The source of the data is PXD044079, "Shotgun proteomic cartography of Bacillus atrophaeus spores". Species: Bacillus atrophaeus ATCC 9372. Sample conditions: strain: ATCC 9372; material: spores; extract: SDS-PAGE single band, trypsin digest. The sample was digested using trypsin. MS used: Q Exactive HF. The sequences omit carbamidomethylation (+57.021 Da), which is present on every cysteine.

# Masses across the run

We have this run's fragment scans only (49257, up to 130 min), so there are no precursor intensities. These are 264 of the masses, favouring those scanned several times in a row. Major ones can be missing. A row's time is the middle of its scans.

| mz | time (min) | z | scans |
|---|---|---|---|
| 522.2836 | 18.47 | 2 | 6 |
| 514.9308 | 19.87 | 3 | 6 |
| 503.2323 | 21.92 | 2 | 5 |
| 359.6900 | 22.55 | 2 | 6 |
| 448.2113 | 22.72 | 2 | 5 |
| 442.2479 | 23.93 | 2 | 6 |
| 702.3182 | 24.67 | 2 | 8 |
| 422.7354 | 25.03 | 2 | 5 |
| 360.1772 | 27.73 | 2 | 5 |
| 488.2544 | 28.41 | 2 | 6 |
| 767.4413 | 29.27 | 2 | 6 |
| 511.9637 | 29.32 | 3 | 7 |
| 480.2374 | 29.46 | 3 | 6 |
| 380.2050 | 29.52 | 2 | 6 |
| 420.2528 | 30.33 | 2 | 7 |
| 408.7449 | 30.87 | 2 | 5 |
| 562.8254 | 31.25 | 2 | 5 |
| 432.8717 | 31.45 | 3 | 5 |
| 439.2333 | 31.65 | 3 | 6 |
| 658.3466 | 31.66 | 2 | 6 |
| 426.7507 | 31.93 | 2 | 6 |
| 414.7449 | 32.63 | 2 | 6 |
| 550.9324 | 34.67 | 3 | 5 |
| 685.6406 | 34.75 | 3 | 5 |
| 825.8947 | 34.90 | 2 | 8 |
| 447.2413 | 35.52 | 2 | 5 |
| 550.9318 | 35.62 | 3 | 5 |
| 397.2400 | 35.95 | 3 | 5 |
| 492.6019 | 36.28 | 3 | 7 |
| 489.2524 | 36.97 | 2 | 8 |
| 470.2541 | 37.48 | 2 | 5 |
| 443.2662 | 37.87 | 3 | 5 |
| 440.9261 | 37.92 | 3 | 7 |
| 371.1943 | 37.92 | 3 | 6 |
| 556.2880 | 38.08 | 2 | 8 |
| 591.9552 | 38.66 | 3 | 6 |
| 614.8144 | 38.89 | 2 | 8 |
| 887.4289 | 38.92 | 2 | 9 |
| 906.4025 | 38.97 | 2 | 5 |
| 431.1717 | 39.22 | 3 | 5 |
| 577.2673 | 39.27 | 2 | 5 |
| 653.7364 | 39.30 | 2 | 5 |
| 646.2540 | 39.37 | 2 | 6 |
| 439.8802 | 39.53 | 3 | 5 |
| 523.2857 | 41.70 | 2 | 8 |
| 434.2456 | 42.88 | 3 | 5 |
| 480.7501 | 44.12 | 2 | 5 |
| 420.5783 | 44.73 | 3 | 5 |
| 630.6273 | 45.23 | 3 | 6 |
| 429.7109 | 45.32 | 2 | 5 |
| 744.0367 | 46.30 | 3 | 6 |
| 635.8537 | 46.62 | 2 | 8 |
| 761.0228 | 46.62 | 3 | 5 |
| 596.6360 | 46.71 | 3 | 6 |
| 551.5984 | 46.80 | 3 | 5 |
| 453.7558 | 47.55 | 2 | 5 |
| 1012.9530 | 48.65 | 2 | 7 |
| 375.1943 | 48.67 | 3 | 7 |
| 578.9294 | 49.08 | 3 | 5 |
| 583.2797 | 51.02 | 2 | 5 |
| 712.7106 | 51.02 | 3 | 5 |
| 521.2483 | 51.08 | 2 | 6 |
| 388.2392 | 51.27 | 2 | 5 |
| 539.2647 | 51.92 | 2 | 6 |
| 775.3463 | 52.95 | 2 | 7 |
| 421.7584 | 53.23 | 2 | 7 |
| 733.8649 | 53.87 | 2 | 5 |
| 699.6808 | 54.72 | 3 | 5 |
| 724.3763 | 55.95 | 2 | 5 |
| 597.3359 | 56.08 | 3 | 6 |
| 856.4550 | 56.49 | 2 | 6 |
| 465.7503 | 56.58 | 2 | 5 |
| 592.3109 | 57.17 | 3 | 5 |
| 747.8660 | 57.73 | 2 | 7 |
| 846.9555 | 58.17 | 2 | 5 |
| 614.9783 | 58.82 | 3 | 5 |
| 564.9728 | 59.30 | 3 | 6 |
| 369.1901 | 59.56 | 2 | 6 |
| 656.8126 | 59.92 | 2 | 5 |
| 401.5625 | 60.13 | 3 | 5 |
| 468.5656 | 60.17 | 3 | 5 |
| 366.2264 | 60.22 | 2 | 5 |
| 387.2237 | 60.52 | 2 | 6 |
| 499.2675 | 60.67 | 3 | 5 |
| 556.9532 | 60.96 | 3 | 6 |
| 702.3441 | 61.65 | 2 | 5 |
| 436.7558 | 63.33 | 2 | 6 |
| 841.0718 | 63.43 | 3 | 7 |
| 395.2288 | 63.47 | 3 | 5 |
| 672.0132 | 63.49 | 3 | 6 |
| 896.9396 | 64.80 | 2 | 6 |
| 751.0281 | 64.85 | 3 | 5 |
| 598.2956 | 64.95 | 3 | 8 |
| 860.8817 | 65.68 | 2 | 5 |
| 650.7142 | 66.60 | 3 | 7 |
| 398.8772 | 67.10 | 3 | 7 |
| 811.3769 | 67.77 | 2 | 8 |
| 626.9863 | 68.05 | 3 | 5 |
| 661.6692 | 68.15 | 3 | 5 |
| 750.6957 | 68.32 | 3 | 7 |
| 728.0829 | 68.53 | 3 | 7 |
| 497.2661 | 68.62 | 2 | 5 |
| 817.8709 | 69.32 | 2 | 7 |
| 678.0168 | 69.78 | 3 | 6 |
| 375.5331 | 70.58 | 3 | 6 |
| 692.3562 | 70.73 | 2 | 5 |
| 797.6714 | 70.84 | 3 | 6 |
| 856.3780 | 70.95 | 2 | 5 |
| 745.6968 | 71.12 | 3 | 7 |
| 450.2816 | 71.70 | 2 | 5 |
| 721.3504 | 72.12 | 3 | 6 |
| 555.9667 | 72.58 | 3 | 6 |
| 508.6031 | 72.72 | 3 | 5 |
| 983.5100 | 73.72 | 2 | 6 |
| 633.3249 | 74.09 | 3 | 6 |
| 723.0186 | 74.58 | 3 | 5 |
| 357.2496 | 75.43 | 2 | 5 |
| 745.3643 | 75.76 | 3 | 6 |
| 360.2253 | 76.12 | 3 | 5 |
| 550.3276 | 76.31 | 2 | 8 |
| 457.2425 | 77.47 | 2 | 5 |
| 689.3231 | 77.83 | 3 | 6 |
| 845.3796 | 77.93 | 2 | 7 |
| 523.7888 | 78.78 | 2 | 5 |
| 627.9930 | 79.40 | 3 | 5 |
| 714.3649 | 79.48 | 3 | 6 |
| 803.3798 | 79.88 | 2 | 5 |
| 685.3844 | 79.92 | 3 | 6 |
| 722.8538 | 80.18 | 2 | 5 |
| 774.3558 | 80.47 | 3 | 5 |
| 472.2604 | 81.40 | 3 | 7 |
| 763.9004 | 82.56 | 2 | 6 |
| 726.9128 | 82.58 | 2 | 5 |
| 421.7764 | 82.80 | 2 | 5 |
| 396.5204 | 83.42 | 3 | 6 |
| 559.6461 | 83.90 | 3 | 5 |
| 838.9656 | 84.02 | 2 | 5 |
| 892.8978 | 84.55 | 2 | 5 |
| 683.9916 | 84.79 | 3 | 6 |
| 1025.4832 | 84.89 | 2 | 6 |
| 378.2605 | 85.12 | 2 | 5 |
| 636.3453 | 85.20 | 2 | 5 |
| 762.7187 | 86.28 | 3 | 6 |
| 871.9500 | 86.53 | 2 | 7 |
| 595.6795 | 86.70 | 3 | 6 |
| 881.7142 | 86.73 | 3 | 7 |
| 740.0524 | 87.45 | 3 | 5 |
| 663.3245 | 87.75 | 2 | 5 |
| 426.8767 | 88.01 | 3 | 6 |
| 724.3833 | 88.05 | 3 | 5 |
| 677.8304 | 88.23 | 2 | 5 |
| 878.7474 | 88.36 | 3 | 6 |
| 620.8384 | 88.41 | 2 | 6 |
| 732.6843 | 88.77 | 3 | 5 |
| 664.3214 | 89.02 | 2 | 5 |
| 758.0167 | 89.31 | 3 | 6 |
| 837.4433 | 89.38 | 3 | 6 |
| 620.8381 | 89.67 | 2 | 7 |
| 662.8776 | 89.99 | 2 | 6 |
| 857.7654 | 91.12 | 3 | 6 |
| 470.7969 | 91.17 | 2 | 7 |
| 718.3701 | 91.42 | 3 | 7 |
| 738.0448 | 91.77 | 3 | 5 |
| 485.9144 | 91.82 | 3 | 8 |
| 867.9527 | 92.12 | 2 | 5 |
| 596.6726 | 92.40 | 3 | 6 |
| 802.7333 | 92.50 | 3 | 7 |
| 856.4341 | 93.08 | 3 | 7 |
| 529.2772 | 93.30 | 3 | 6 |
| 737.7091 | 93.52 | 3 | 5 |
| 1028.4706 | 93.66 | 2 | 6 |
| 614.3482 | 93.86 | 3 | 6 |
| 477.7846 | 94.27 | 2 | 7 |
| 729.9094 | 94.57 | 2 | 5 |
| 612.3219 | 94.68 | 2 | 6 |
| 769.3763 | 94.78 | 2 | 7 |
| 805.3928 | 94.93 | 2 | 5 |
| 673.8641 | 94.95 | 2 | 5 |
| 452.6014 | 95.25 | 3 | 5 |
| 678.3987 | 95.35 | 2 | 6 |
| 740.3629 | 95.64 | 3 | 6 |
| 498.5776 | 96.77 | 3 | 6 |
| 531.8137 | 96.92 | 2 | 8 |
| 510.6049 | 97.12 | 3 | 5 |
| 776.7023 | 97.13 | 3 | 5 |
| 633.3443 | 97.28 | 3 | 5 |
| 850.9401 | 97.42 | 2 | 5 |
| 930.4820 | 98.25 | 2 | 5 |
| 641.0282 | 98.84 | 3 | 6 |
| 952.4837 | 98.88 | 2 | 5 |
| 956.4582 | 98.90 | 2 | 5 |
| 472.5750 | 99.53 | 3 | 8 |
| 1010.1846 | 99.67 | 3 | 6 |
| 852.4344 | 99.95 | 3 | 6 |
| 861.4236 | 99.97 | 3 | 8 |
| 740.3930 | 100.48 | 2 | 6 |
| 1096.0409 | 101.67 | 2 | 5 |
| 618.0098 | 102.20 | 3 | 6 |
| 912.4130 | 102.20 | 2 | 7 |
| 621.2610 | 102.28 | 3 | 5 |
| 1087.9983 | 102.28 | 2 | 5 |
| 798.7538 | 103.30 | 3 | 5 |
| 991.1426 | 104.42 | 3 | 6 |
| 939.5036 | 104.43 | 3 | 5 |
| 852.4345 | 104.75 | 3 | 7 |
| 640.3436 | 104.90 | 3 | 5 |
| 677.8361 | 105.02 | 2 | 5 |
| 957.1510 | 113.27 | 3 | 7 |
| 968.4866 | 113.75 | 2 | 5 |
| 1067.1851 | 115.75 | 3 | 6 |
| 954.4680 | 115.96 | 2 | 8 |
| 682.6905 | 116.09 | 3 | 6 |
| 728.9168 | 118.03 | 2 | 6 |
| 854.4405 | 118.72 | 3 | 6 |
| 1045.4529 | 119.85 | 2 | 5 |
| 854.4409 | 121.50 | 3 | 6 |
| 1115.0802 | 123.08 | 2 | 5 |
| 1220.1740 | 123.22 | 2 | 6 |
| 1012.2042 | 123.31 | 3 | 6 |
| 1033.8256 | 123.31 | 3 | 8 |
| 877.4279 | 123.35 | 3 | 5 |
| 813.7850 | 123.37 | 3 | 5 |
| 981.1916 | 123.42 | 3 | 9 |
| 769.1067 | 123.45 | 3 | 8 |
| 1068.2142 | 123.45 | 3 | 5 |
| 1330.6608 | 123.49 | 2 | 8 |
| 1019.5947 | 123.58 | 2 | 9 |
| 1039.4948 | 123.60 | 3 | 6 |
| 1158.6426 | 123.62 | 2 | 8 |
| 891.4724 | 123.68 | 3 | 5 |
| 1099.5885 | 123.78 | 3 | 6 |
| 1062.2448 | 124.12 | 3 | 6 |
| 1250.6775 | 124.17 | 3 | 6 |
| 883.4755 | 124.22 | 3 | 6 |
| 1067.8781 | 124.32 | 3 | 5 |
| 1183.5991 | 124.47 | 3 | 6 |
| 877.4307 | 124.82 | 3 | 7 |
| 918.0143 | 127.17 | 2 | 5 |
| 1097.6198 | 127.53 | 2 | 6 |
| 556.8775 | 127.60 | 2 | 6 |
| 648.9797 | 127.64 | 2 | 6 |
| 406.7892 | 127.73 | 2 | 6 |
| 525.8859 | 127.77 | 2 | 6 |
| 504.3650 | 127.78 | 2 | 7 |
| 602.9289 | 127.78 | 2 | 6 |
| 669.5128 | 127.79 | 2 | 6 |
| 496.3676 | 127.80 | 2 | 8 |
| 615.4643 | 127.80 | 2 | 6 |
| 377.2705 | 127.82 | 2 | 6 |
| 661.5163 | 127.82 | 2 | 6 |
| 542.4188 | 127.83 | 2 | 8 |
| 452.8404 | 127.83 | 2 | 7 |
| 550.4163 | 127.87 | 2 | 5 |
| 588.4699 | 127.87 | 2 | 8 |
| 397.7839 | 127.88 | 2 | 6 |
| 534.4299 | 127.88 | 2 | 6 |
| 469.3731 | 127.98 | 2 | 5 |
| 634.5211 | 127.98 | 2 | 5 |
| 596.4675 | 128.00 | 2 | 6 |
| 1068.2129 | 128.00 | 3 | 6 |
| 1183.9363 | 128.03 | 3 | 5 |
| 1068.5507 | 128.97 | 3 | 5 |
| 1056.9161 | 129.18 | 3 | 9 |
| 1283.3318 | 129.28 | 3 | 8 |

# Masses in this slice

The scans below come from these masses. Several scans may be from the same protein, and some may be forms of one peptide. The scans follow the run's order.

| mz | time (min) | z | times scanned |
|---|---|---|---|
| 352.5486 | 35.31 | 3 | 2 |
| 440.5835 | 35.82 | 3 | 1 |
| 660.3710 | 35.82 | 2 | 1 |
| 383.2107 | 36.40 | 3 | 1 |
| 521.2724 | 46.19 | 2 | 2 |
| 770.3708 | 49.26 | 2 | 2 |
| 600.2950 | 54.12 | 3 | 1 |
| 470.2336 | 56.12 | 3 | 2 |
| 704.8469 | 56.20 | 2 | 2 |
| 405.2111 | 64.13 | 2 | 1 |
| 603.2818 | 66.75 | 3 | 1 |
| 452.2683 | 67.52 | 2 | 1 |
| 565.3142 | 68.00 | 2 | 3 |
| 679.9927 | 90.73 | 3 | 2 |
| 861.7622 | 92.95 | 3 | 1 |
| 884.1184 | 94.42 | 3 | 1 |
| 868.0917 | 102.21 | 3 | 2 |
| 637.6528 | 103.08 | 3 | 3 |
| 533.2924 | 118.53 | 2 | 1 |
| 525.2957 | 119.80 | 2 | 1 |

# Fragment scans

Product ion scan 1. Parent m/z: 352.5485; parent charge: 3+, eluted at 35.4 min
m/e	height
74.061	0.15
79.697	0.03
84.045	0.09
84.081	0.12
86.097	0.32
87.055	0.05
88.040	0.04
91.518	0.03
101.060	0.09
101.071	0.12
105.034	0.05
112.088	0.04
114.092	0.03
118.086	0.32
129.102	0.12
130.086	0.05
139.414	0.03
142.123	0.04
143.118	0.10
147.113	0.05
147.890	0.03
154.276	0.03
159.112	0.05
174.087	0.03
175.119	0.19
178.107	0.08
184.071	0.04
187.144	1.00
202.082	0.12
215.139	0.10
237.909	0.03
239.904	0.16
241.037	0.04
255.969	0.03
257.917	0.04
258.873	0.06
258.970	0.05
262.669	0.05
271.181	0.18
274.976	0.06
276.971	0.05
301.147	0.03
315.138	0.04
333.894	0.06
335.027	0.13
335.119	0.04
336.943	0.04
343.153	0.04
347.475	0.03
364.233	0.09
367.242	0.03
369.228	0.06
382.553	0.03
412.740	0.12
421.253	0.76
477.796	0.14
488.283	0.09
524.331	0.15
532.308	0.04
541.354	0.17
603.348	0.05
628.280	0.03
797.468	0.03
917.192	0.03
Identified fragments: y1 +R at 175.12 | y4 +PLR at 541.35 | y4 2+ at 271.18 | y6 2+ +SV at 364.23 | y7 2+ +N at 421.25 | y8 2+ +L at 477.80 | b2 +TL at 215.14 | y4-NH3 at 524.33 | y4-NH3 2+ at 262.67 | y7-NH3 2+ at 412.74 | a1 at 74.06 | a2 at 187.14 | internal-NS-CO at 174.09 | internal-NS-H2O at 184.07 | internal-NS at 202.08 | internal-PLR at 367.24 | immonium L/I at 86.10 | immonium N at 87.06 | immonium R-NH3 at 112.09
Putative IDs:
1. TLNSVPLRR 99%
Source protein: Short chain dehydrogenase (BATR1942_04800, A0ABN3Z8U5)

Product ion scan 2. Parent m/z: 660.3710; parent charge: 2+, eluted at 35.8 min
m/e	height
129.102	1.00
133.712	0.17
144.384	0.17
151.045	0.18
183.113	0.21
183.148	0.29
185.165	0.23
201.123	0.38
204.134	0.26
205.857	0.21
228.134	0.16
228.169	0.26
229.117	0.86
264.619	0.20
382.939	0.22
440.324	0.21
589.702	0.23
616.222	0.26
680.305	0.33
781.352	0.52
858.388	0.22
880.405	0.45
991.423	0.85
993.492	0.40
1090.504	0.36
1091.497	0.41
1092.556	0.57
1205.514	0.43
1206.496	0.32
Identified fragments: y2 +GK at 204.13 | y8 at 680.31 | y9 +T at 781.35 | y10 +V at 880.41 | y11 +I at 993.49 | y12 +V at 1092.56 | b2 +KV at 228.17 | b4 +VI at 440.32 | y1-H2O at 129.10
Putative IDs:
1. KVVIVTGGSSGMGK 90%
Source protein: Short chain dehydrogenase (BATR1942_04800, A0ABN3Z8U5)

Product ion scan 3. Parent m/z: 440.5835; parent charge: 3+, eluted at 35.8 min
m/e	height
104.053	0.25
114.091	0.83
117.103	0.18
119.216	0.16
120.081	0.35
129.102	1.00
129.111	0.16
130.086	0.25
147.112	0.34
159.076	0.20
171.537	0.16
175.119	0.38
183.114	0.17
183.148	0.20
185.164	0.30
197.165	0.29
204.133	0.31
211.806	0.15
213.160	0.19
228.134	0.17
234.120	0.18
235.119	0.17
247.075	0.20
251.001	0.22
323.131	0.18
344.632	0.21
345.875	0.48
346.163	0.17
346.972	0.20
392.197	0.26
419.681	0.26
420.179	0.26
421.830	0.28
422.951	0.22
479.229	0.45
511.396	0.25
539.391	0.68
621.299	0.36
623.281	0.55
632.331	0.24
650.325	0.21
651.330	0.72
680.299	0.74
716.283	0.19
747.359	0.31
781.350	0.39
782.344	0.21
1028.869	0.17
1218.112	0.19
Same neutral mass as scan 2, in a different charge state and at about the same time. Shared peaks include scan 2's y2, y8 and y9.
Identified fragments: y1 +K at 147.11 | y2 +G at 204.13 | y4 +GM at 392.20 | y5 +S at 479.23 | y7 +GS at 623.28 | y8 +G at 680.30 | y9 +T at 781.35 | b5 at 539.39 | y1-H2O at 129.10 | y1-NH3 at 130.09 | a5 at 511.40 | immonium M at 104.05
Putative IDs:
1. KVVIVTGGSSGMGK 99%
Source protein: Short chain dehydrogenase (BATR1942_04800, A0ABN3Z8U5)

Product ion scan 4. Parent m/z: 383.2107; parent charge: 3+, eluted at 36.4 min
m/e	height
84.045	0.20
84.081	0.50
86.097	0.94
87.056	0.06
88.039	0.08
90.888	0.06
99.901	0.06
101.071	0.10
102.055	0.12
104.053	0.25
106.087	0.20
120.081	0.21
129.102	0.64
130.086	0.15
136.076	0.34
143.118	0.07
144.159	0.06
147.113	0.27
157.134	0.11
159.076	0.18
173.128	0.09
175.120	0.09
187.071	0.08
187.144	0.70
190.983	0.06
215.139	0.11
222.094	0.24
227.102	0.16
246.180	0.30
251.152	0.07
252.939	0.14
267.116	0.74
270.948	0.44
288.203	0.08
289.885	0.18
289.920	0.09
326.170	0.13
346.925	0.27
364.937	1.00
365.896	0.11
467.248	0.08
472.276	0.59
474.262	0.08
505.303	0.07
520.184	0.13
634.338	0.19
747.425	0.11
Identified fragments: y1 +K at 147.11 | y4 +ETK at 505.30 | y5 +E at 634.34 | y6 +L at 747.43 | y8 2+ +DA at 467.25 | b2 +TL at 215.14 | y1-H2O at 129.10 | y1-NH3 at 130.09 | a2 at 187.14 | immonium E-H2O at 84.05 | immonium K-NH3 at 84.08 | immonium L/I at 86.10 | immonium D at 88.04 | immonium E at 102.06
Putative IDs:
1. TLDALEETKK 99%
Source protein: Short chain dehydrogenase (BATR1942_04800, A0ABN3Z8U5)

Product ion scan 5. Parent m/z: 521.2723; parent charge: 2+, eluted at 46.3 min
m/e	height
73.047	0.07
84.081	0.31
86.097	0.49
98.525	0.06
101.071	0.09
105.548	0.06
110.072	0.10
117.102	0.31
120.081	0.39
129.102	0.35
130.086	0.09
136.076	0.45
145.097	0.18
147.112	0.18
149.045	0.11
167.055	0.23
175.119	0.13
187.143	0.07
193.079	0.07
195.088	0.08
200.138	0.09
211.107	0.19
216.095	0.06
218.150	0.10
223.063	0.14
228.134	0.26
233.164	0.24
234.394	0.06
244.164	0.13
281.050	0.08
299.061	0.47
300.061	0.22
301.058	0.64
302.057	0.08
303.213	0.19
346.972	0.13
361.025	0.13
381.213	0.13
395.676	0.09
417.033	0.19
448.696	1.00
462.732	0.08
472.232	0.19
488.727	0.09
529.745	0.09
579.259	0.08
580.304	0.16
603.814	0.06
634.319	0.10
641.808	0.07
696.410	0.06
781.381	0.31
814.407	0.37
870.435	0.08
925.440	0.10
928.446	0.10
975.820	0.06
Identified fragments: y1 +K at 147.11 | y2 +A at 218.15 | y3 +Y at 381.21 | y6 +GAA at 580.30 | y8 +SF at 814.41 | b2 +VQ at 228.13 | y1-H2O at 129.10 | y1-NH3 at 130.09 | y9-NH3 at 925.44 | y9-H2O 2+ at 462.73 | b2-NH3 at 211.11 | a2 at 200.14 | immonium K-NH3 at 84.08 | immonium Q at 101.07 | immonium F at 120.08 | immonium Y at 136.08
Putative IDs:
1. VQSFGAAYAK 99%
Source protein: Aminopyrimidine aminohydrolase (BATR1942_03470, A0ABM5LUY6)

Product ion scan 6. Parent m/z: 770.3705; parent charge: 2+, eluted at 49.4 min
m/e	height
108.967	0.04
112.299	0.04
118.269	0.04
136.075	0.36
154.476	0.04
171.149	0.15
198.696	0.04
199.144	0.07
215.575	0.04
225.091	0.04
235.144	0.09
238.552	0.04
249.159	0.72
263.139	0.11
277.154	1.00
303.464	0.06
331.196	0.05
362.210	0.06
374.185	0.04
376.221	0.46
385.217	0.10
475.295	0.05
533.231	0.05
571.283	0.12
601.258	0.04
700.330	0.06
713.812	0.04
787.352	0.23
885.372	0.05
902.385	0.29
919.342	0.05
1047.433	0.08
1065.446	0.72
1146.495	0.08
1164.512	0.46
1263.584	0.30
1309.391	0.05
Identified fragments: y3 +HTK at 385.22 | y5 +GE at 571.28 | y6 +E at 700.33 | y7 +S at 787.35 | y8 +D at 902.39 | y9 +Y at 1065.45 | y9 2+ at 533.23 | y10 +V at 1164.51 | y11 +V at 1263.58 | b2 +IY at 277.15 | b3 +V at 376.22 | b4 +V at 475.30 | y9-H2O at 1047.43 | y10-H2O at 1146.50 | a2 at 249.16 | internal-VV-CO at 171.15 | internal-VV at 199.14 | internal-YV-CO at 235.14 | internal-YV at 263.14 | immonium Y at 136.08
Putative IDs:
1. IYVVYDSEGEHTK 99%
Source protein: Oxidoreductase associated to oxygen stress (BATR1942_02110, A0ABN3Z628)

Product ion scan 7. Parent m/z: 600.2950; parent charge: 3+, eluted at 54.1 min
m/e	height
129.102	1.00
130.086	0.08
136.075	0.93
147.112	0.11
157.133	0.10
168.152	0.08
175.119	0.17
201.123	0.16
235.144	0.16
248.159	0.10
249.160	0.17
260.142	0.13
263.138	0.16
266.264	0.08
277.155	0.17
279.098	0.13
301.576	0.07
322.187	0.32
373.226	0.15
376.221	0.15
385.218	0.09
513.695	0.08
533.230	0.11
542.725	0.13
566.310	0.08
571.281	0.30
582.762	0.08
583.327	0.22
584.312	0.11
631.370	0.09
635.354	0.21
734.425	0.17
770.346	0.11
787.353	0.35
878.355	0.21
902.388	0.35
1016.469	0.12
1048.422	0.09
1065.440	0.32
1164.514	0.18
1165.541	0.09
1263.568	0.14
Against scan 6, this peptide measures about 259.14 Da heavier. Shared peaks include that scan's y3, y5, y7, y8, y9, y9 2+, y10 and y11. Moved by the same mass: scan 6's b3 to 635.35 (b5 here), b4 to 734.43 (b6 here).
Identified fragments: y1 +K at 147.11 | y2 +T at 248.16 | y3 +H at 385.22 | y5 +GE at 571.28 | y7 +SE at 787.35 | y8 +D at 902.39 | y9 +Y at 1065.44 | y9 2+ at 533.23 | y10 +V at 1164.51 | y10 2+ at 582.76 | y11 +V at 1263.57 | b2 +MK at 260.14 | b3 +I at 373.23 | b5 +YV at 635.35 | b6 +V at 734.43 | y1-H2O at 129.10 | y1-NH3 at 130.09 | y9-NH3 at 1048.42 | internal-YV-CO at 235.14 | internal-IY-CO at 249.16 | internal-YV at 263.14 | internal-IY at 277.16 | internal-YD at 279.10 | internal-IYV at 376.22 | immonium Y at 136.08
Putative IDs:
1. MKIYVVYDSEGEHTK 99%
Source protein: Oxidoreductase associated to oxygen stress (BATR1942_02110, A0ABN3Z628)

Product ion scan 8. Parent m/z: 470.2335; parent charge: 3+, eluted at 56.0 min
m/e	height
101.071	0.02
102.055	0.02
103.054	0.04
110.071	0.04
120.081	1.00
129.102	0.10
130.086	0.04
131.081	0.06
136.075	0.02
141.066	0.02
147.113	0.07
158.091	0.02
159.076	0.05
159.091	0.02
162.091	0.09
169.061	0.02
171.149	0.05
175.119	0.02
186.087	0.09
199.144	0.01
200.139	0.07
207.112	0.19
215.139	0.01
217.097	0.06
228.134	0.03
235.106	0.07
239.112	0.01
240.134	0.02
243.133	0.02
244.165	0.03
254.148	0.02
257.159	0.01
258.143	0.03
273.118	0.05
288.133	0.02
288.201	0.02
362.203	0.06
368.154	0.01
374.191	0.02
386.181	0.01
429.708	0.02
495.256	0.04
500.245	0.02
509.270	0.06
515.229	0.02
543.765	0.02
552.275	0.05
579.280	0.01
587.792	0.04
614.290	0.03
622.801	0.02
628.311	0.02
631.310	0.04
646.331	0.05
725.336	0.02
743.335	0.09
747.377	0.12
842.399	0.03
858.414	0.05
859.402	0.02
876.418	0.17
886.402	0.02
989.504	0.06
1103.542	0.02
Identified fragments: y1 +K at 147.11 | y3 +SQ at 362.20 | y4 +F at 509.27 | y5 +H at 646.33 | y6 +T at 747.38 | y6 2+ at 374.19 | y7 +E at 876.42 | y8 +I at 989.50 | y8 2+ at 495.26 | y9 +N at 1103.54 | y9 2+ at 552.28 | y10 2+ +A at 587.79 | y11 2+ +S at 631.31 | b2 +FS at 235.11 | y1-H2O at 129.10 | y1-NH3 at 130.09 | y2-H2O at 257.16 | y2-NH3 at 258.14 | y5-H2O at 628.31 | y7-H2O at 858.41 | y7-NH3 at 859.40 | y7-H2O 2+ at 429.71 | y9-NH3 2+ at 543.77 | y10-NH3 2+ at 579.28 | y11-NH3 2+ at 622.80 | b2-H2O at 217.10 | b3-H2O at 288.13 | a2 at 207.11 | internal-SA-CO at 131.08 | internal-SA-H2O at 141.07 | internal-AN-CO at 158.09 | internal-SA at 159.08 | internal-AN at 186.09 | internal-NI-CO at 200.14 | internal-IE-CO at 215.14 | internal-NI at 228.13 | internal-TH at 239.11 | internal-IE at 243.13 | internal-SAN at 273.12 | internal-ETH at 368.15 | internal-THF at 386.18 | immonium Q at 101.07 | immonium E at 102.06 | immonium H at 110.07 | immonium F at 120.08
Putative IDs:
1. FSANIETHFSQK 99%
Source protein: 2-methylcitrate dehydratase (prpD, A0ABM5LYS3)

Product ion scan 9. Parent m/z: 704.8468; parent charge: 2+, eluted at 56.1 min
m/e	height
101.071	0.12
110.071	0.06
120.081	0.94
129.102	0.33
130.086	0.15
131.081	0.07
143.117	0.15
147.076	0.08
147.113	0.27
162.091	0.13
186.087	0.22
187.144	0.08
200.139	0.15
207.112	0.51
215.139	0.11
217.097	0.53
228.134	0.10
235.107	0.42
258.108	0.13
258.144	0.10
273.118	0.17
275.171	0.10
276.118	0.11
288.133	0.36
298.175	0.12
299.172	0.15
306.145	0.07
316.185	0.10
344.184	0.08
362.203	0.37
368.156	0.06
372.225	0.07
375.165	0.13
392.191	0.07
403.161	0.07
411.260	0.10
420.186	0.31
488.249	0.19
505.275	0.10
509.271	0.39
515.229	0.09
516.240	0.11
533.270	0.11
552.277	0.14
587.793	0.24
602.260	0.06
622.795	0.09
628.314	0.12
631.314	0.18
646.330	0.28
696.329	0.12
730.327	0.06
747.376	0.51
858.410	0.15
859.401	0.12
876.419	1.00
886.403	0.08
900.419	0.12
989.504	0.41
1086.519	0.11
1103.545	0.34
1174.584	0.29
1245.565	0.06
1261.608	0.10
Same neutral mass as scan 8, at another charge and at about the same time. Shared peaks include that scan's y5, y6, y7, y8, y9, y9 2+, y10 2+ and y11 2+.
Identified fragments: y1 +K at 147.11 | y2 +Q at 275.17 | y3 +S at 362.20 | y4 +F at 509.27 | y5 +H at 646.33 | y6 +T at 747.38 | y7 +E at 876.42 | y8 +I at 989.50 | y9 +N at 1103.55 | y9 2+ at 552.28 | y10 +A at 1174.58 | y10 2+ at 587.79 | y11 +S at 1261.61 | y11 2+ at 631.31 | b2 +FS at 235.11 | b3 +A at 306.15 | b4 +N at 420.19 | b5 +I at 533.27 | b8 +ETH at 900.42 | y1-H2O at 129.10 | y1-NH3 at 130.09 | y2-NH3 at 258.14 | y5-H2O at 628.31 | y7-H2O at 858.41 | y9-NH3 at 1086.52 | b2-H2O at 217.10 | b3-H2O at 288.13 | b4-NH3 at 403.16 | b5-NH3 at 516.24 | a2 at 207.11 | a4 at 392.19 | a5 at 505.28 | prec-NH3 2+ at 696.33 | internal-AN at 186.09 | internal-NI-CO at 200.14 | internal-NI at 228.13 | internal-SAN at 273.12 | internal-ANI at 299.17 | internal-ETH at 368.16 | immonium Q at 101.07 | immonium H at 110.07 | immonium F at 120.08
Putative IDs:
1. FSANIETHFSQK 99%
Source protein: 2-methylcitrate dehydratase (prpD, A0ABM5LYS3)

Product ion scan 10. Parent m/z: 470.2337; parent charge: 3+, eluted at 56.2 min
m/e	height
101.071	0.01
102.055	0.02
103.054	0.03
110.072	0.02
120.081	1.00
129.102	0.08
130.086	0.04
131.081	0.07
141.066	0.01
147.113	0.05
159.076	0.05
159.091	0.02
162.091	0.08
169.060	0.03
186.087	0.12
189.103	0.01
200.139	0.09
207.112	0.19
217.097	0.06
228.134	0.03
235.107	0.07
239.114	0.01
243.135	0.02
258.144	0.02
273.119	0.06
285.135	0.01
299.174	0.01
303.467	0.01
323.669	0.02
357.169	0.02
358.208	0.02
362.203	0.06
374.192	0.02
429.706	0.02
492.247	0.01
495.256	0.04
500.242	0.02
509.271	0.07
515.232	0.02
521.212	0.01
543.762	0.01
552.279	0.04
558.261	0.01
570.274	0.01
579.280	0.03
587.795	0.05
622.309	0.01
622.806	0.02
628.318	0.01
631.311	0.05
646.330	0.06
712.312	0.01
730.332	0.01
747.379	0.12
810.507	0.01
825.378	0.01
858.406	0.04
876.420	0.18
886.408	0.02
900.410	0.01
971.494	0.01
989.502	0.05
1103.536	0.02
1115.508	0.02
The same neutral mass as scan 9, at another charge and at about the same time. Recurring here: that scan's y4, y5, y6, y7, y8, y9 2+, y10 2+ and y11 2+.
Identified fragments: y1 +K at 147.11 | y3 +SQ at 362.20 | y4 +F at 509.27 | y5 +H at 646.33 | y5 2+ at 323.67 | y6 +T at 747.38 | y6 2+ at 374.19 | y7 +E at 876.42 | y8 +I at 989.50 | y8 2+ at 495.26 | y9 2+ +N at 552.28 | y10 2+ +A at 587.80 | y11 2+ +S at 631.31 | b2 +FS at 235.11 | y1-H2O at 129.10 | y1-NH3 at 130.09 | y2-NH3 at 258.14 | y4-NH3 at 492.25 | y5-H2O at 628.32 | y7-H2O at 858.41 | y7-H2O 2+ at 429.71 | y8-H2O at 971.49 | y9-NH3 2+ at 543.76 | y10-NH3 2+ at 579.28 | y11-H2O 2+ at 622.31 | b2-H2O at 217.10 | a2 at 207.11 | internal-SA-CO at 131.08 | internal-SA-H2O at 141.07 | internal-SA at 159.08 | internal-AN at 186.09 | internal-NI-CO at 200.14 | internal-NI at 228.13 | internal-TH at 239.11 | internal-IE at 243.14 | internal-SAN at 273.12 | internal-HF at 285.14 | immonium Q at 101.07 | immonium E at 102.06 | immonium H at 110.07 | immonium F at 120.08
Putative IDs:
1. FSANIETHFSQK 99%
Source protein: 2-methylcitrate dehydratase (prpD, A0ABM5LYS3)

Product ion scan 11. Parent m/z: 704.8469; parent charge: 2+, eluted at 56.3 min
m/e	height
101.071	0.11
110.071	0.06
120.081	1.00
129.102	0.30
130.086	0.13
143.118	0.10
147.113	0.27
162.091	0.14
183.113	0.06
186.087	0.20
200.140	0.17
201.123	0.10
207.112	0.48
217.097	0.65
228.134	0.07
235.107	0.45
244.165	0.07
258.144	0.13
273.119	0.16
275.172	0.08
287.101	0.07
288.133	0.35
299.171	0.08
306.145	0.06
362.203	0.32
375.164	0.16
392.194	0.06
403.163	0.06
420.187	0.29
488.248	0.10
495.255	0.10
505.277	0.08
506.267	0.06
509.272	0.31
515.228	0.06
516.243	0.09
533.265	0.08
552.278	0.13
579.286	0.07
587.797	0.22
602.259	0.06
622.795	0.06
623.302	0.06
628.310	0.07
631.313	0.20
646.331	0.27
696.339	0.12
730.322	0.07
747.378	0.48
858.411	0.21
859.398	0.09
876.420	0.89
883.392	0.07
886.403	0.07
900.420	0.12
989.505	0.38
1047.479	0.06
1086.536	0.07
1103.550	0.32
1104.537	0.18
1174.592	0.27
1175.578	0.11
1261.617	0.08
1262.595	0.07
Same neutral mass as scan 10, at another charge and at about the same time. Shared peaks include scan 10's y5, y6, y7, y8, y8 2+, y9 2+, y10 2+ and y11 2+.
Identified fragments: y1 +K at 147.11 | y2 +Q at 275.17 | y3 +S at 362.20 | y4 +F at 509.27 | y5 +H at 646.33 | y6 +T at 747.38 | y7 +E at 876.42 | y8 +I at 989.51 | y8 2+ at 495.26 | y9 +N at 1103.55 | y9 2+ at 552.28 | y10 +A at 1174.59 | y10 2+ at 587.80 | y11 +S at 1261.62 | y11 2+ at 631.31 | b2 +FS at 235.11 | b3 +A at 306.15 | b4 +N at 420.19 | b8 at 900.42 | y1-H2O at 129.10 | y1-NH3 at 130.09 | y2-NH3 at 258.14 | y7-H2O at 858.41 | y7-NH3 at 859.40 | y10-NH3 2+ at 579.29 | b2-H2O at 217.10 | b3-H2O at 288.13 | b4-NH3 at 403.16 | b5-NH3 at 516.24 | b8-NH3 at 883.39 | b11-H2O 2+ at 622.80 | a2 at 207.11 | a4 at 392.19 | prec-NH3 2+ at 696.34 | internal-AN at 186.09 | internal-NI-CO at 200.14 | internal-NI at 228.13 | internal-SAN at 273.12 | internal-ANI at 299.17 | internal-ETHF at 515.23 | immonium Q at 101.07 | immonium H at 110.07 | immonium F at 120.08 | b11-H2O 2+ M+1 at 623.30
Putative IDs:
1. FSANIETHFSQK 99%
Source protein: 2-methylcitrate dehydratase (prpD, A0ABM5LYS3)

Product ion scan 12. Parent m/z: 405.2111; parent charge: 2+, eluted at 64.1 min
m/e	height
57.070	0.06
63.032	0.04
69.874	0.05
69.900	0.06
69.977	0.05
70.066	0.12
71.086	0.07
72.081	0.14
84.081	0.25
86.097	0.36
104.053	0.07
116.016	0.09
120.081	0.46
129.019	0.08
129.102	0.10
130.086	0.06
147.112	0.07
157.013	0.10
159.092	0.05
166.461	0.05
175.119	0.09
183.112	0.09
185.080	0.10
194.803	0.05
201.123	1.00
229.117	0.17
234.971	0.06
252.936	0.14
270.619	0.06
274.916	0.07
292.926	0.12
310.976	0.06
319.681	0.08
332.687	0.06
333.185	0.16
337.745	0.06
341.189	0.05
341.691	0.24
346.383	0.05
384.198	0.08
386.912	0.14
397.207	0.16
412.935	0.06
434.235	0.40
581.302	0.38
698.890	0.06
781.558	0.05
Identified fragments: y1 +R at 175.12 | y3 +TG at 333.19 | y4 +T at 434.24 | y5 +F at 581.30 | b2 +DL at 229.12 | a2 at 201.12 | immonium L/I at 86.10 | immonium F at 120.08
Putative IDs:
1. DLFTTGR 98%
Source protein: Aminopyrimidine aminohydrolase (BATR1942_03470, A0ABM5LUY6)

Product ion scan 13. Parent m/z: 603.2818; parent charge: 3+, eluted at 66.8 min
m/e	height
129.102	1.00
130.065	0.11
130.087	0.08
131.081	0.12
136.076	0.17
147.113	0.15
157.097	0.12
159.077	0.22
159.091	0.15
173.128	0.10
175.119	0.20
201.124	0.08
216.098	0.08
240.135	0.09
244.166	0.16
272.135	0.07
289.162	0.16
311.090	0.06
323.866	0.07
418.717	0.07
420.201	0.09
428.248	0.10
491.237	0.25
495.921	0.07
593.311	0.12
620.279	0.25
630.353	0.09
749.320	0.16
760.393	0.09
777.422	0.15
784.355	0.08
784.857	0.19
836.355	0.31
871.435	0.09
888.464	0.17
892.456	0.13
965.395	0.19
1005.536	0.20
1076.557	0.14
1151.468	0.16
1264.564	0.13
Identified fragments: y1 +R at 175.12 | y2 +N at 289.16 | y3 +M at 420.20 | y4 +A at 491.24 | y5 +E at 620.28 | y6 +E at 749.32 | y7 +S at 836.36 | y8 +E at 965.40 | y9 +W at 1151.47 | y10 +L at 1264.56 | b2 +TG at 159.08 | b3 +G at 216.10 | y2-NH3 at 272.14 | a2 at 131.08 | immonium W at 159.09
Putative IDs:
1. TGGAEKLWESEEAMNR 99%
Source protein: Short chain dehydrogenase (BATR1942_04800, A0ABN3Z8U5)
Probable second peptide in the scan: KAIDFLVENR, 2+, precursor 602.84. Ions: b4 at 428.25 | y5 at 630.35 | y6 at 777.42 | y7 at 892.46 | y8 at 1005.54

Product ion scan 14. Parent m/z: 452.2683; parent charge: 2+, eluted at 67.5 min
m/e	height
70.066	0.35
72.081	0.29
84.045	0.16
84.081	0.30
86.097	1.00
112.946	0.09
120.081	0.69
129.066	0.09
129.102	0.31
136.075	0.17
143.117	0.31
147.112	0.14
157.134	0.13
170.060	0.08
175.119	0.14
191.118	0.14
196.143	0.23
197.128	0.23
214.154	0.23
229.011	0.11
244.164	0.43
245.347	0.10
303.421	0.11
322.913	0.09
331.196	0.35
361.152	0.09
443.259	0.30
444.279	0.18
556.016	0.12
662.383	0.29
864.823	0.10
Identified fragments: y1 +K at 147.11 | y2 +P at 244.16 | y3 +S at 331.20 | y4 +I at 444.28 | y6 +AF at 662.38 | y1-H2O at 129.10 | a2 at 214.15 | prec-H2O 2+ at 443.26 | immonium P at 70.07 | immonium Q-NH3 at 84.05 | immonium K-NH3 at 84.08 | immonium L/I at 86.10 | immonium F at 120.08
Putative IDs:
1. QIAFISPK 99%
Source protein: Lyase (BATR1942_10275, A0ABM5LZ51)

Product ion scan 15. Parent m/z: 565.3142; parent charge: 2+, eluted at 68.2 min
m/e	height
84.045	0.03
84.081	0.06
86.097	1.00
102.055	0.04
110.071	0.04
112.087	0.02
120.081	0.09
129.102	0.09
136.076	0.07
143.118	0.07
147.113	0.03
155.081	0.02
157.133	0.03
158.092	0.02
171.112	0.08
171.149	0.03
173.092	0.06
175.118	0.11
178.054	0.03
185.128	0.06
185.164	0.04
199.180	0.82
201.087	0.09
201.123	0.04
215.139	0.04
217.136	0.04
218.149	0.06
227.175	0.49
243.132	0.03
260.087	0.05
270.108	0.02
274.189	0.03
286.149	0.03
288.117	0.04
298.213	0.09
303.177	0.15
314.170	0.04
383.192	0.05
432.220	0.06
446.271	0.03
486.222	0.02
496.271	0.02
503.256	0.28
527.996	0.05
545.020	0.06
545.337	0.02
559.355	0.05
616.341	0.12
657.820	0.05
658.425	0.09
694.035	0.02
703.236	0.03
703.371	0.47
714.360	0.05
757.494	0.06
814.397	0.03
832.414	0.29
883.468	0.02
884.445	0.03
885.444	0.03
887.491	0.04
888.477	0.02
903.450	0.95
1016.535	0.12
Identified fragments: y1 +R at 175.12 | y3 +GA at 303.18 | y4 +E at 432.22 | y5 +A at 503.26 | y6 +I at 616.34 | y7 +S at 703.37 | y8 +E at 832.41 | y9 +A at 903.45 | y10 +L at 1016.54 | b2 +LL at 227.18 | b3 +A at 298.21 | y1-NH3 at 158.09 | y3-NH3 at 286.15 | y8-H2O at 814.40 | y9-H2O at 885.44 | b5-H2O at 496.27 | a2 at 199.18 | internal-LA-CO at 157.13 | internal-AE-CO at 173.09 | internal-LA at 185.13 | internal-AE at 201.09 | internal-SI at 201.12 | internal-AES-H2O at 270.11 | internal-AES at 288.12 | internal-LAE at 314.17 | immonium E-H2O at 84.05 | immonium L/I at 86.10 | immonium E at 102.06 | immonium R-NH3 at 112.09
Putative IDs:
1. LLAESIAEGAR 99%
Source protein: Oxidoreductase associated to oxygen stress (BATR1942_02110, A0ABN3Z628)

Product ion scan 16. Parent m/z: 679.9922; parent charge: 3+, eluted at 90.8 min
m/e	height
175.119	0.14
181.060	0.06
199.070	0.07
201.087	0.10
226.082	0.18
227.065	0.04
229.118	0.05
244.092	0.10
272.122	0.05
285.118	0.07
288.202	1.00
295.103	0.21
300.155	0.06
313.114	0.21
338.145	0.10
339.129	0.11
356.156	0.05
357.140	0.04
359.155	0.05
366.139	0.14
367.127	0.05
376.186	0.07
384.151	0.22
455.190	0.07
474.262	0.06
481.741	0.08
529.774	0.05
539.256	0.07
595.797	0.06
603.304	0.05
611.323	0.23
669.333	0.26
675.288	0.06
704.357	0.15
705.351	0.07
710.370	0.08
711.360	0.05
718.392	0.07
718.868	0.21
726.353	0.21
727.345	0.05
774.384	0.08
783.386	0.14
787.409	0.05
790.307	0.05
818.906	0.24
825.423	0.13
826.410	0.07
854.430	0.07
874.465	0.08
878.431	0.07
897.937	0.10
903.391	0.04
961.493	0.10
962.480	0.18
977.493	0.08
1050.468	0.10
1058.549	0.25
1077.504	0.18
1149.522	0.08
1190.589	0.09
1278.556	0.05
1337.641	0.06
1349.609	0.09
Identified fragments: y1 +R at 175.12 | y2 +I at 288.20 | y4 +AD at 474.26 | y5 +H at 611.32 | y6 +D at 726.35 | y7 +V at 825.42 | y8 +H at 962.48 | y8 2+ at 481.74 | y9 +D at 1077.50 | y9 2+ at 539.26 | y10 +I at 1190.59 | y10 2+ at 595.80 | y11 +F at 1337.64 | y11 2+ at 669.33 | y12 2+ +V at 718.87 | y13 2+ +E at 783.39 | y14 2+ +A at 818.91 | y15 2+ +A at 854.43 | y16 2+ +S at 897.94 | b2 +EN at 244.09 | y13-H2O 2+ at 774.38 | b2-H2O at 226.08 | b2-NH3 at 227.07 | b3-H2O at 313.11 | b4-H2O at 384.15 | b5-H2O at 455.19 | internal-AE at 201.09 | internal-EV at 229.12 | internal-AAE at 272.12 | internal-AEV at 300.16 | internal-SAAE at 359.16 | internal-EVF at 376.19
Putative IDs:
1. ENSAAEVFIDHVDHADIR 99%
Source protein: Oxidoreductase associated to oxygen stress (BATR1942_02110, A0ABN3Z628)
Probable second peptide in the scan: KPYVMVCVPSGITAVEER, 3+, precursor 679.02. Ions: y5 at 603.30 | y6 at 704.36 | b6 at 718.39 | y8 at 874.47 | y9 at 961.49 | b8 at 977.49 | y10 at 1058.55

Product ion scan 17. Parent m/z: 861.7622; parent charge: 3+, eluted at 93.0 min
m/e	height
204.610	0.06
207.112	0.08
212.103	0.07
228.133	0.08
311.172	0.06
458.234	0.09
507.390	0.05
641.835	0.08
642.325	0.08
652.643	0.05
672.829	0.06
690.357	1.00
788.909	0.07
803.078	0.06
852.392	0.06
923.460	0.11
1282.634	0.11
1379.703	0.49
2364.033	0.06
Identified fragments: y4 at 458.23 | y8 at 923.46 | y11 +PYV at 1282.63 | y11 2+ at 641.84 | y12 +P at 1379.70 | y12 2+ at 690.36 | a2 at 207.11 | internal-NP at 212.10 | internal-LN at 228.13 | internal-NPV at 311.17
Putative IDs:
1. AYGEMQTLNPVPPYVHNTLPGRE 60%
Source protein: Manganese-containing catalase (BATR1942_20945, A0ABN3ZG85), if the peptide is right

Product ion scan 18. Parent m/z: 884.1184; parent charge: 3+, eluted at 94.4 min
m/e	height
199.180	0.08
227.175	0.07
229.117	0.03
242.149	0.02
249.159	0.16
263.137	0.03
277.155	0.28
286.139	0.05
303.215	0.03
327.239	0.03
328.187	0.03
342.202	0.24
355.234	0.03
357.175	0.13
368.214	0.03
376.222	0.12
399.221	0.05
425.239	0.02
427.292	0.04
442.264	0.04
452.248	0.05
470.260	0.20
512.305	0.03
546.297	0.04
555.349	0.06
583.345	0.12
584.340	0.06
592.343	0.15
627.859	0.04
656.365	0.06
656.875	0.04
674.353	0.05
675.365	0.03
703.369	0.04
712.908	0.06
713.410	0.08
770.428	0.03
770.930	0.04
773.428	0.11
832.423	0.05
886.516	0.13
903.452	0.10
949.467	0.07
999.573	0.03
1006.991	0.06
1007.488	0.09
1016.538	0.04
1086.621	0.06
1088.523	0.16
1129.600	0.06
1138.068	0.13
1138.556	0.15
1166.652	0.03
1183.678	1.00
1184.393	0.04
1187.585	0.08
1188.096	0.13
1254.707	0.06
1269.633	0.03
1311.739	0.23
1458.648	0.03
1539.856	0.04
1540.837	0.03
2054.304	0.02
Compared with scan 6, the neutral mass is about 1110.61 Da heavier. Recurring here: scan 6's b2 and b3. Moved by the same mass, divided by the ion's charge: that scan's y9 2+ to 1088.52 (y20 2+ here).
Identified fragments: y7 at 703.37 | y8 +E at 832.42 | y9 +A at 903.45 | y10 +L at 1016.54 | y11 +L at 1129.60 | y18 2+ at 949.47 | y19 2+ +D at 1006.99 | y20 2+ +Y at 1088.52 | y21 2+ +V at 1138.07 | y22 2+ +V at 1187.59 | b2 +IY at 277.16 | b3 +V at 376.22 | a2 at 249.16 | y19 2+ M+1 at 1007.49 | y22 2+ M+1 at 1188.10
Putative IDs:
1. IYVVYDSEGEHTKLLAESIAEGAR 90%
Source protein: Oxidoreductase associated to oxygen stress (BATR1942_02110, A0ABN3Z628)
Probable second peptide in the scan: LLDLGAPSIIVQNEKR, 2+, precursor 883.51. Ions: b2 at 227.18 | y2 at 303.22 | b3 at 342.20 | b5 at 512.31 | y4 at 546.30 | b6 at 583.35 | y5 at 674.35 | y6 at 773.43 | y9 at 1086.62 | y10 at 1183.68 | y11 at 1254.71 | y12 at 1311.74

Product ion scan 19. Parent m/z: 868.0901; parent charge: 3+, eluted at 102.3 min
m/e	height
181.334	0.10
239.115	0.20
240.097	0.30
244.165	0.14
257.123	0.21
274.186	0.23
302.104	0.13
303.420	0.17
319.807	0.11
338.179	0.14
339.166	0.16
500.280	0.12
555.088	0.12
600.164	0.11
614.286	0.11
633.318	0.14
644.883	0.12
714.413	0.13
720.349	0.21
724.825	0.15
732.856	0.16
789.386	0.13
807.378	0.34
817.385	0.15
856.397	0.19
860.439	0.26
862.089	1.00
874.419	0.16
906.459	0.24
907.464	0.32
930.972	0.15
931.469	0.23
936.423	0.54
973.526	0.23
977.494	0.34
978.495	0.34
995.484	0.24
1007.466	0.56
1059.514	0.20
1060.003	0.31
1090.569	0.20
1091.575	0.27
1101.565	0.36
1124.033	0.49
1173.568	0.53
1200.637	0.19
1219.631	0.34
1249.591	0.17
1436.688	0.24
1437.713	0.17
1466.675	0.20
Identified fragments: y2 +VR at 274.19 | y5 +TEE at 633.32 | y6 +S at 720.35 | y7 +S at 807.38 | y8 +E at 936.42 | y9 +A at 1007.47 | y11 +EL at 1249.59 | y15 2+ at 874.42 | y16 2+ +I at 930.97 | y18 2+ +EQ at 1059.51 | y19 2+ +E at 1124.03 | y20 2+ +V at 1173.57 | b2 +QQ at 257.12 | b2-H2O at 239.12 | b2-NH3 at 240.10 | b3-H2O at 338.18 | b3-NH3 at 339.17 | b12-H2O 2+ at 732.86 | prec-H2O 3+ at 862.09 | y16 2+ M+1 at 931.47
Putative IDs:
1. QQVEEQINRLDELAESSTEEVR 99%
Source protein: Aminopyrimidine aminohydrolase (BATR1942_03470, A0ABM5LUY6)

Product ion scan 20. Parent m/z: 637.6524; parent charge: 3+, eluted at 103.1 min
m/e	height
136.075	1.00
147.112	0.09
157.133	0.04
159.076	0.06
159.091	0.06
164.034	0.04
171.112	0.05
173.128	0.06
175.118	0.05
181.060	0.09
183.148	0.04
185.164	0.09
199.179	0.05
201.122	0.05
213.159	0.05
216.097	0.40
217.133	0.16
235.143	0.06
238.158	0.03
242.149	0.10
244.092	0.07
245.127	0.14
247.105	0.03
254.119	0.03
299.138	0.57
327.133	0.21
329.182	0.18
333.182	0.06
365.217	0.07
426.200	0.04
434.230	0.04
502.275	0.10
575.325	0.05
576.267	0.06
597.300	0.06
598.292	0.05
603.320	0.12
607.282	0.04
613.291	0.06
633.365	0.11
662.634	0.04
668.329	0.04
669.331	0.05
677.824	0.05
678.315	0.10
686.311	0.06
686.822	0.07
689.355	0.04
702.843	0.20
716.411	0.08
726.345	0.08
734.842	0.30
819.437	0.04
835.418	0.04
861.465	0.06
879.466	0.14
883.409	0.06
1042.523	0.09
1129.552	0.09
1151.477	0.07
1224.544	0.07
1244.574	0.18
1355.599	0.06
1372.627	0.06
Identified fragments: y1 +K at 147.11 | y3 +FA at 365.22 | y4 +H at 502.28 | y5 +T at 603.32 | y6 +L at 716.41 | y7 +Y at 879.47 | y8 +Y at 1042.52 | y9 +S at 1129.55 | y10 +D at 1244.57 | y11 +Q at 1372.63 | y11 2+ at 686.82 | b2 +YY at 327.13 | b3 +V at 426.20 | y2-NH3 at 201.12 | y7-H2O at 861.47 | y11-NH3 at 1355.60 | y11-H2O 2+ at 677.82 | y11-NH3 2+ at 678.32 | y12-NH3 2+ at 734.84 | a2 at 299.14 | internal-VL-CO at 185.16 | internal-VL at 213.16 | internal-QD-CO at 216.10 | internal-LQ at 242.15 | internal-QD at 244.09 | immonium Y at 136.08
Putative IDs:
1. YYVLQDSYYLTHFAK 99%
Source protein: Aminopyrimidine aminohydrolase (BATR1942_03470, A0ABM5LUY6)

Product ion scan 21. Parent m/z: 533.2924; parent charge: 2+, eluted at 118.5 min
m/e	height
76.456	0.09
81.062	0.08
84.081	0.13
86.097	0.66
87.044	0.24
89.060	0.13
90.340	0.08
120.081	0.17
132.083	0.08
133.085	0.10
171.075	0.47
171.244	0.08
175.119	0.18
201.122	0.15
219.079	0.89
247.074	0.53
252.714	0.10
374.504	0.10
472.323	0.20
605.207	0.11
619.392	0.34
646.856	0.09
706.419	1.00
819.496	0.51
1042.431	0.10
Identified fragments: y1 +R at 175.12 | y4 +LLA at 472.32 | y5 +F at 619.39 | immonium L/I at 86.10 | immonium F at 120.08
Putative IDs:
1. DM(ox)LAFLLAR 90%
Source protein: Manganese-containing catalase (BATR1942_20945, A0ABN3ZG85)

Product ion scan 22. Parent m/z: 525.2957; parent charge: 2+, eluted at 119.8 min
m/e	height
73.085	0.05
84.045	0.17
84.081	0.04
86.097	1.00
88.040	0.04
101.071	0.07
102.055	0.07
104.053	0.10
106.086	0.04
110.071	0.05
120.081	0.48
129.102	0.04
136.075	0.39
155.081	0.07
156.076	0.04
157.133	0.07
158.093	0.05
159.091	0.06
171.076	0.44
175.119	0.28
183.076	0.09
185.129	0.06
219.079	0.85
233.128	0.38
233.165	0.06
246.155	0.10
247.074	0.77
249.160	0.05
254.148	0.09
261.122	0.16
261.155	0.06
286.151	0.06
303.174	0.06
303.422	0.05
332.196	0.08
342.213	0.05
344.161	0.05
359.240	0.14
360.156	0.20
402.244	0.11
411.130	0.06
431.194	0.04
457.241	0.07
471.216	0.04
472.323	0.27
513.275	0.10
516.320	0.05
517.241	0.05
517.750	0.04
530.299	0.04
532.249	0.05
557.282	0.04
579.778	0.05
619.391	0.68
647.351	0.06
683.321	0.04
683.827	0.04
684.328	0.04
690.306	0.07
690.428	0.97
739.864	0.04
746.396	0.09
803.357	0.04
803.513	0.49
Relative to scan 21, the neutral mass is about 15.99 Da lighter. Recurring here: scan 21's y1, y4 and y5.
Identified fragments: y1 +R at 175.12 | y2 +A at 246.16 | y3 +L at 359.24 | y4 +L at 472.32 | y5 +F at 619.39 | y6 +A at 690.43 | y7 +L at 803.51 | b2 +DM at 247.07 | b3 +L at 360.16 | b4 +A at 431.19 | y1-NH3 at 158.09 | y3-NH3 at 342.21 | a1 at 88.04 | a2 at 219.08 | internal-LA-CO at 157.13 | internal-LA at 185.13 | internal-LAF at 332.20 | immonium L/I at 86.10 | immonium M at 104.05 | immonium F at 120.08
Putative IDs:
1. DMLAFLLAR 99%
Source protein: Manganese-containing catalase (BATR1942_20945, A0ABN3ZG85)

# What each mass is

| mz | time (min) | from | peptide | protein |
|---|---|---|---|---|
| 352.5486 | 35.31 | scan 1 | TLNSVPLRR | Short chain dehydrogenase (A0ABN3Z8U5) |
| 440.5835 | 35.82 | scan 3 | KVVIVTGGSSGMGK | Short chain dehydrogenase (A0ABN3Z8U5) |
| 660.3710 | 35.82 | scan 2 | KVVIVTGGSSGMGK | Short chain dehydrogenase (A0ABN3Z8U5) |
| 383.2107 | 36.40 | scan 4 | TLDALEETKK | Short chain dehydrogenase (A0ABN3Z8U5) |
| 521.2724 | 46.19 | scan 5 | VQSFGAAYAK | Aminopyrimidine aminohydrolase (A0ABM5LUY6) |
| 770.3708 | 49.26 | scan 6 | IYVVYDSEGEHTK | Oxidoreductase associated to oxygen stress (A0ABN3Z628) |
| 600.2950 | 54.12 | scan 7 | MKIYVVYDSEGEHTK | Oxidoreductase associated to oxygen stress (A0ABN3Z628) |
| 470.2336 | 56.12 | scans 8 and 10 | FSANIETHFSQK | prpD |
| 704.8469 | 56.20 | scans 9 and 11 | FSANIETHFSQK | prpD |
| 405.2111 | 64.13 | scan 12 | DLFTTGR | Aminopyrimidine aminohydrolase (A0ABM5LUY6) |
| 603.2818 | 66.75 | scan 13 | TGGAEKLWESEEAMNR | Short chain dehydrogenase (A0ABN3Z8U5) |
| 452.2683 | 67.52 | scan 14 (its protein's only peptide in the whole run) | QIAFISPK | Lyase (A0ABM5LZ51) (rests on one peptide) |
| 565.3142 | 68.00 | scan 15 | LLAESIAEGAR | Oxidoreductase associated to oxygen stress (A0ABN3Z628) |
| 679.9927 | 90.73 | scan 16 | ENSAAEVFIDHVDHADIR | Oxidoreductase associated to oxygen stress (A0ABN3Z628) |
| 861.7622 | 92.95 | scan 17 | AYGEMQTLNPVPPYVHNTLPGRE (uncertain) | Manganese-containing catalase (A0ABN3ZG85), if the peptide is right |
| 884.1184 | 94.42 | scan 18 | IYVVYDSEGEHTKLLAESIAEGAR | Oxidoreductase associated to oxygen stress (A0ABN3Z628) |
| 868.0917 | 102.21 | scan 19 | QQVEEQINRLDELAESSTEEVR | Aminopyrimidine aminohydrolase (A0ABM5LUY6) |
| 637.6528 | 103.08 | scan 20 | YYVLQDSYYLTHFAK | Aminopyrimidine aminohydrolase (A0ABM5LUY6) |
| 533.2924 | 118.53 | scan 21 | DM(ox)LAFLLAR | Manganese-containing catalase (A0ABN3ZG85) |
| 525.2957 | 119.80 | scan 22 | DMLAFLLAR | Manganese-containing catalase (A0ABN3ZG85) |

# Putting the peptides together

- Scans 1, 2, 3, 4 and 13: 4 peptides of Short chain dehydrogenase (BATR1942_04800, A0ABN3Z8U5). These scans cover residues 4-17, 36-45 and 190-214 of its 254 residues.
- Scans 5, 12, 19 and 20: 4 peptides of Aminopyrimidine aminohydrolase (BATR1942_03470, A0ABM5LUY6). These scans cover residues 39-70 and 170-191 of its 235 residues.
- Scans 6, 7, 15, 16 and 18: 5 peptides of Oxidoreductase associated to oxygen stress (BATR1942_02110, A0ABN3Z628). These scans cover residues 1-44 of its 176 residues.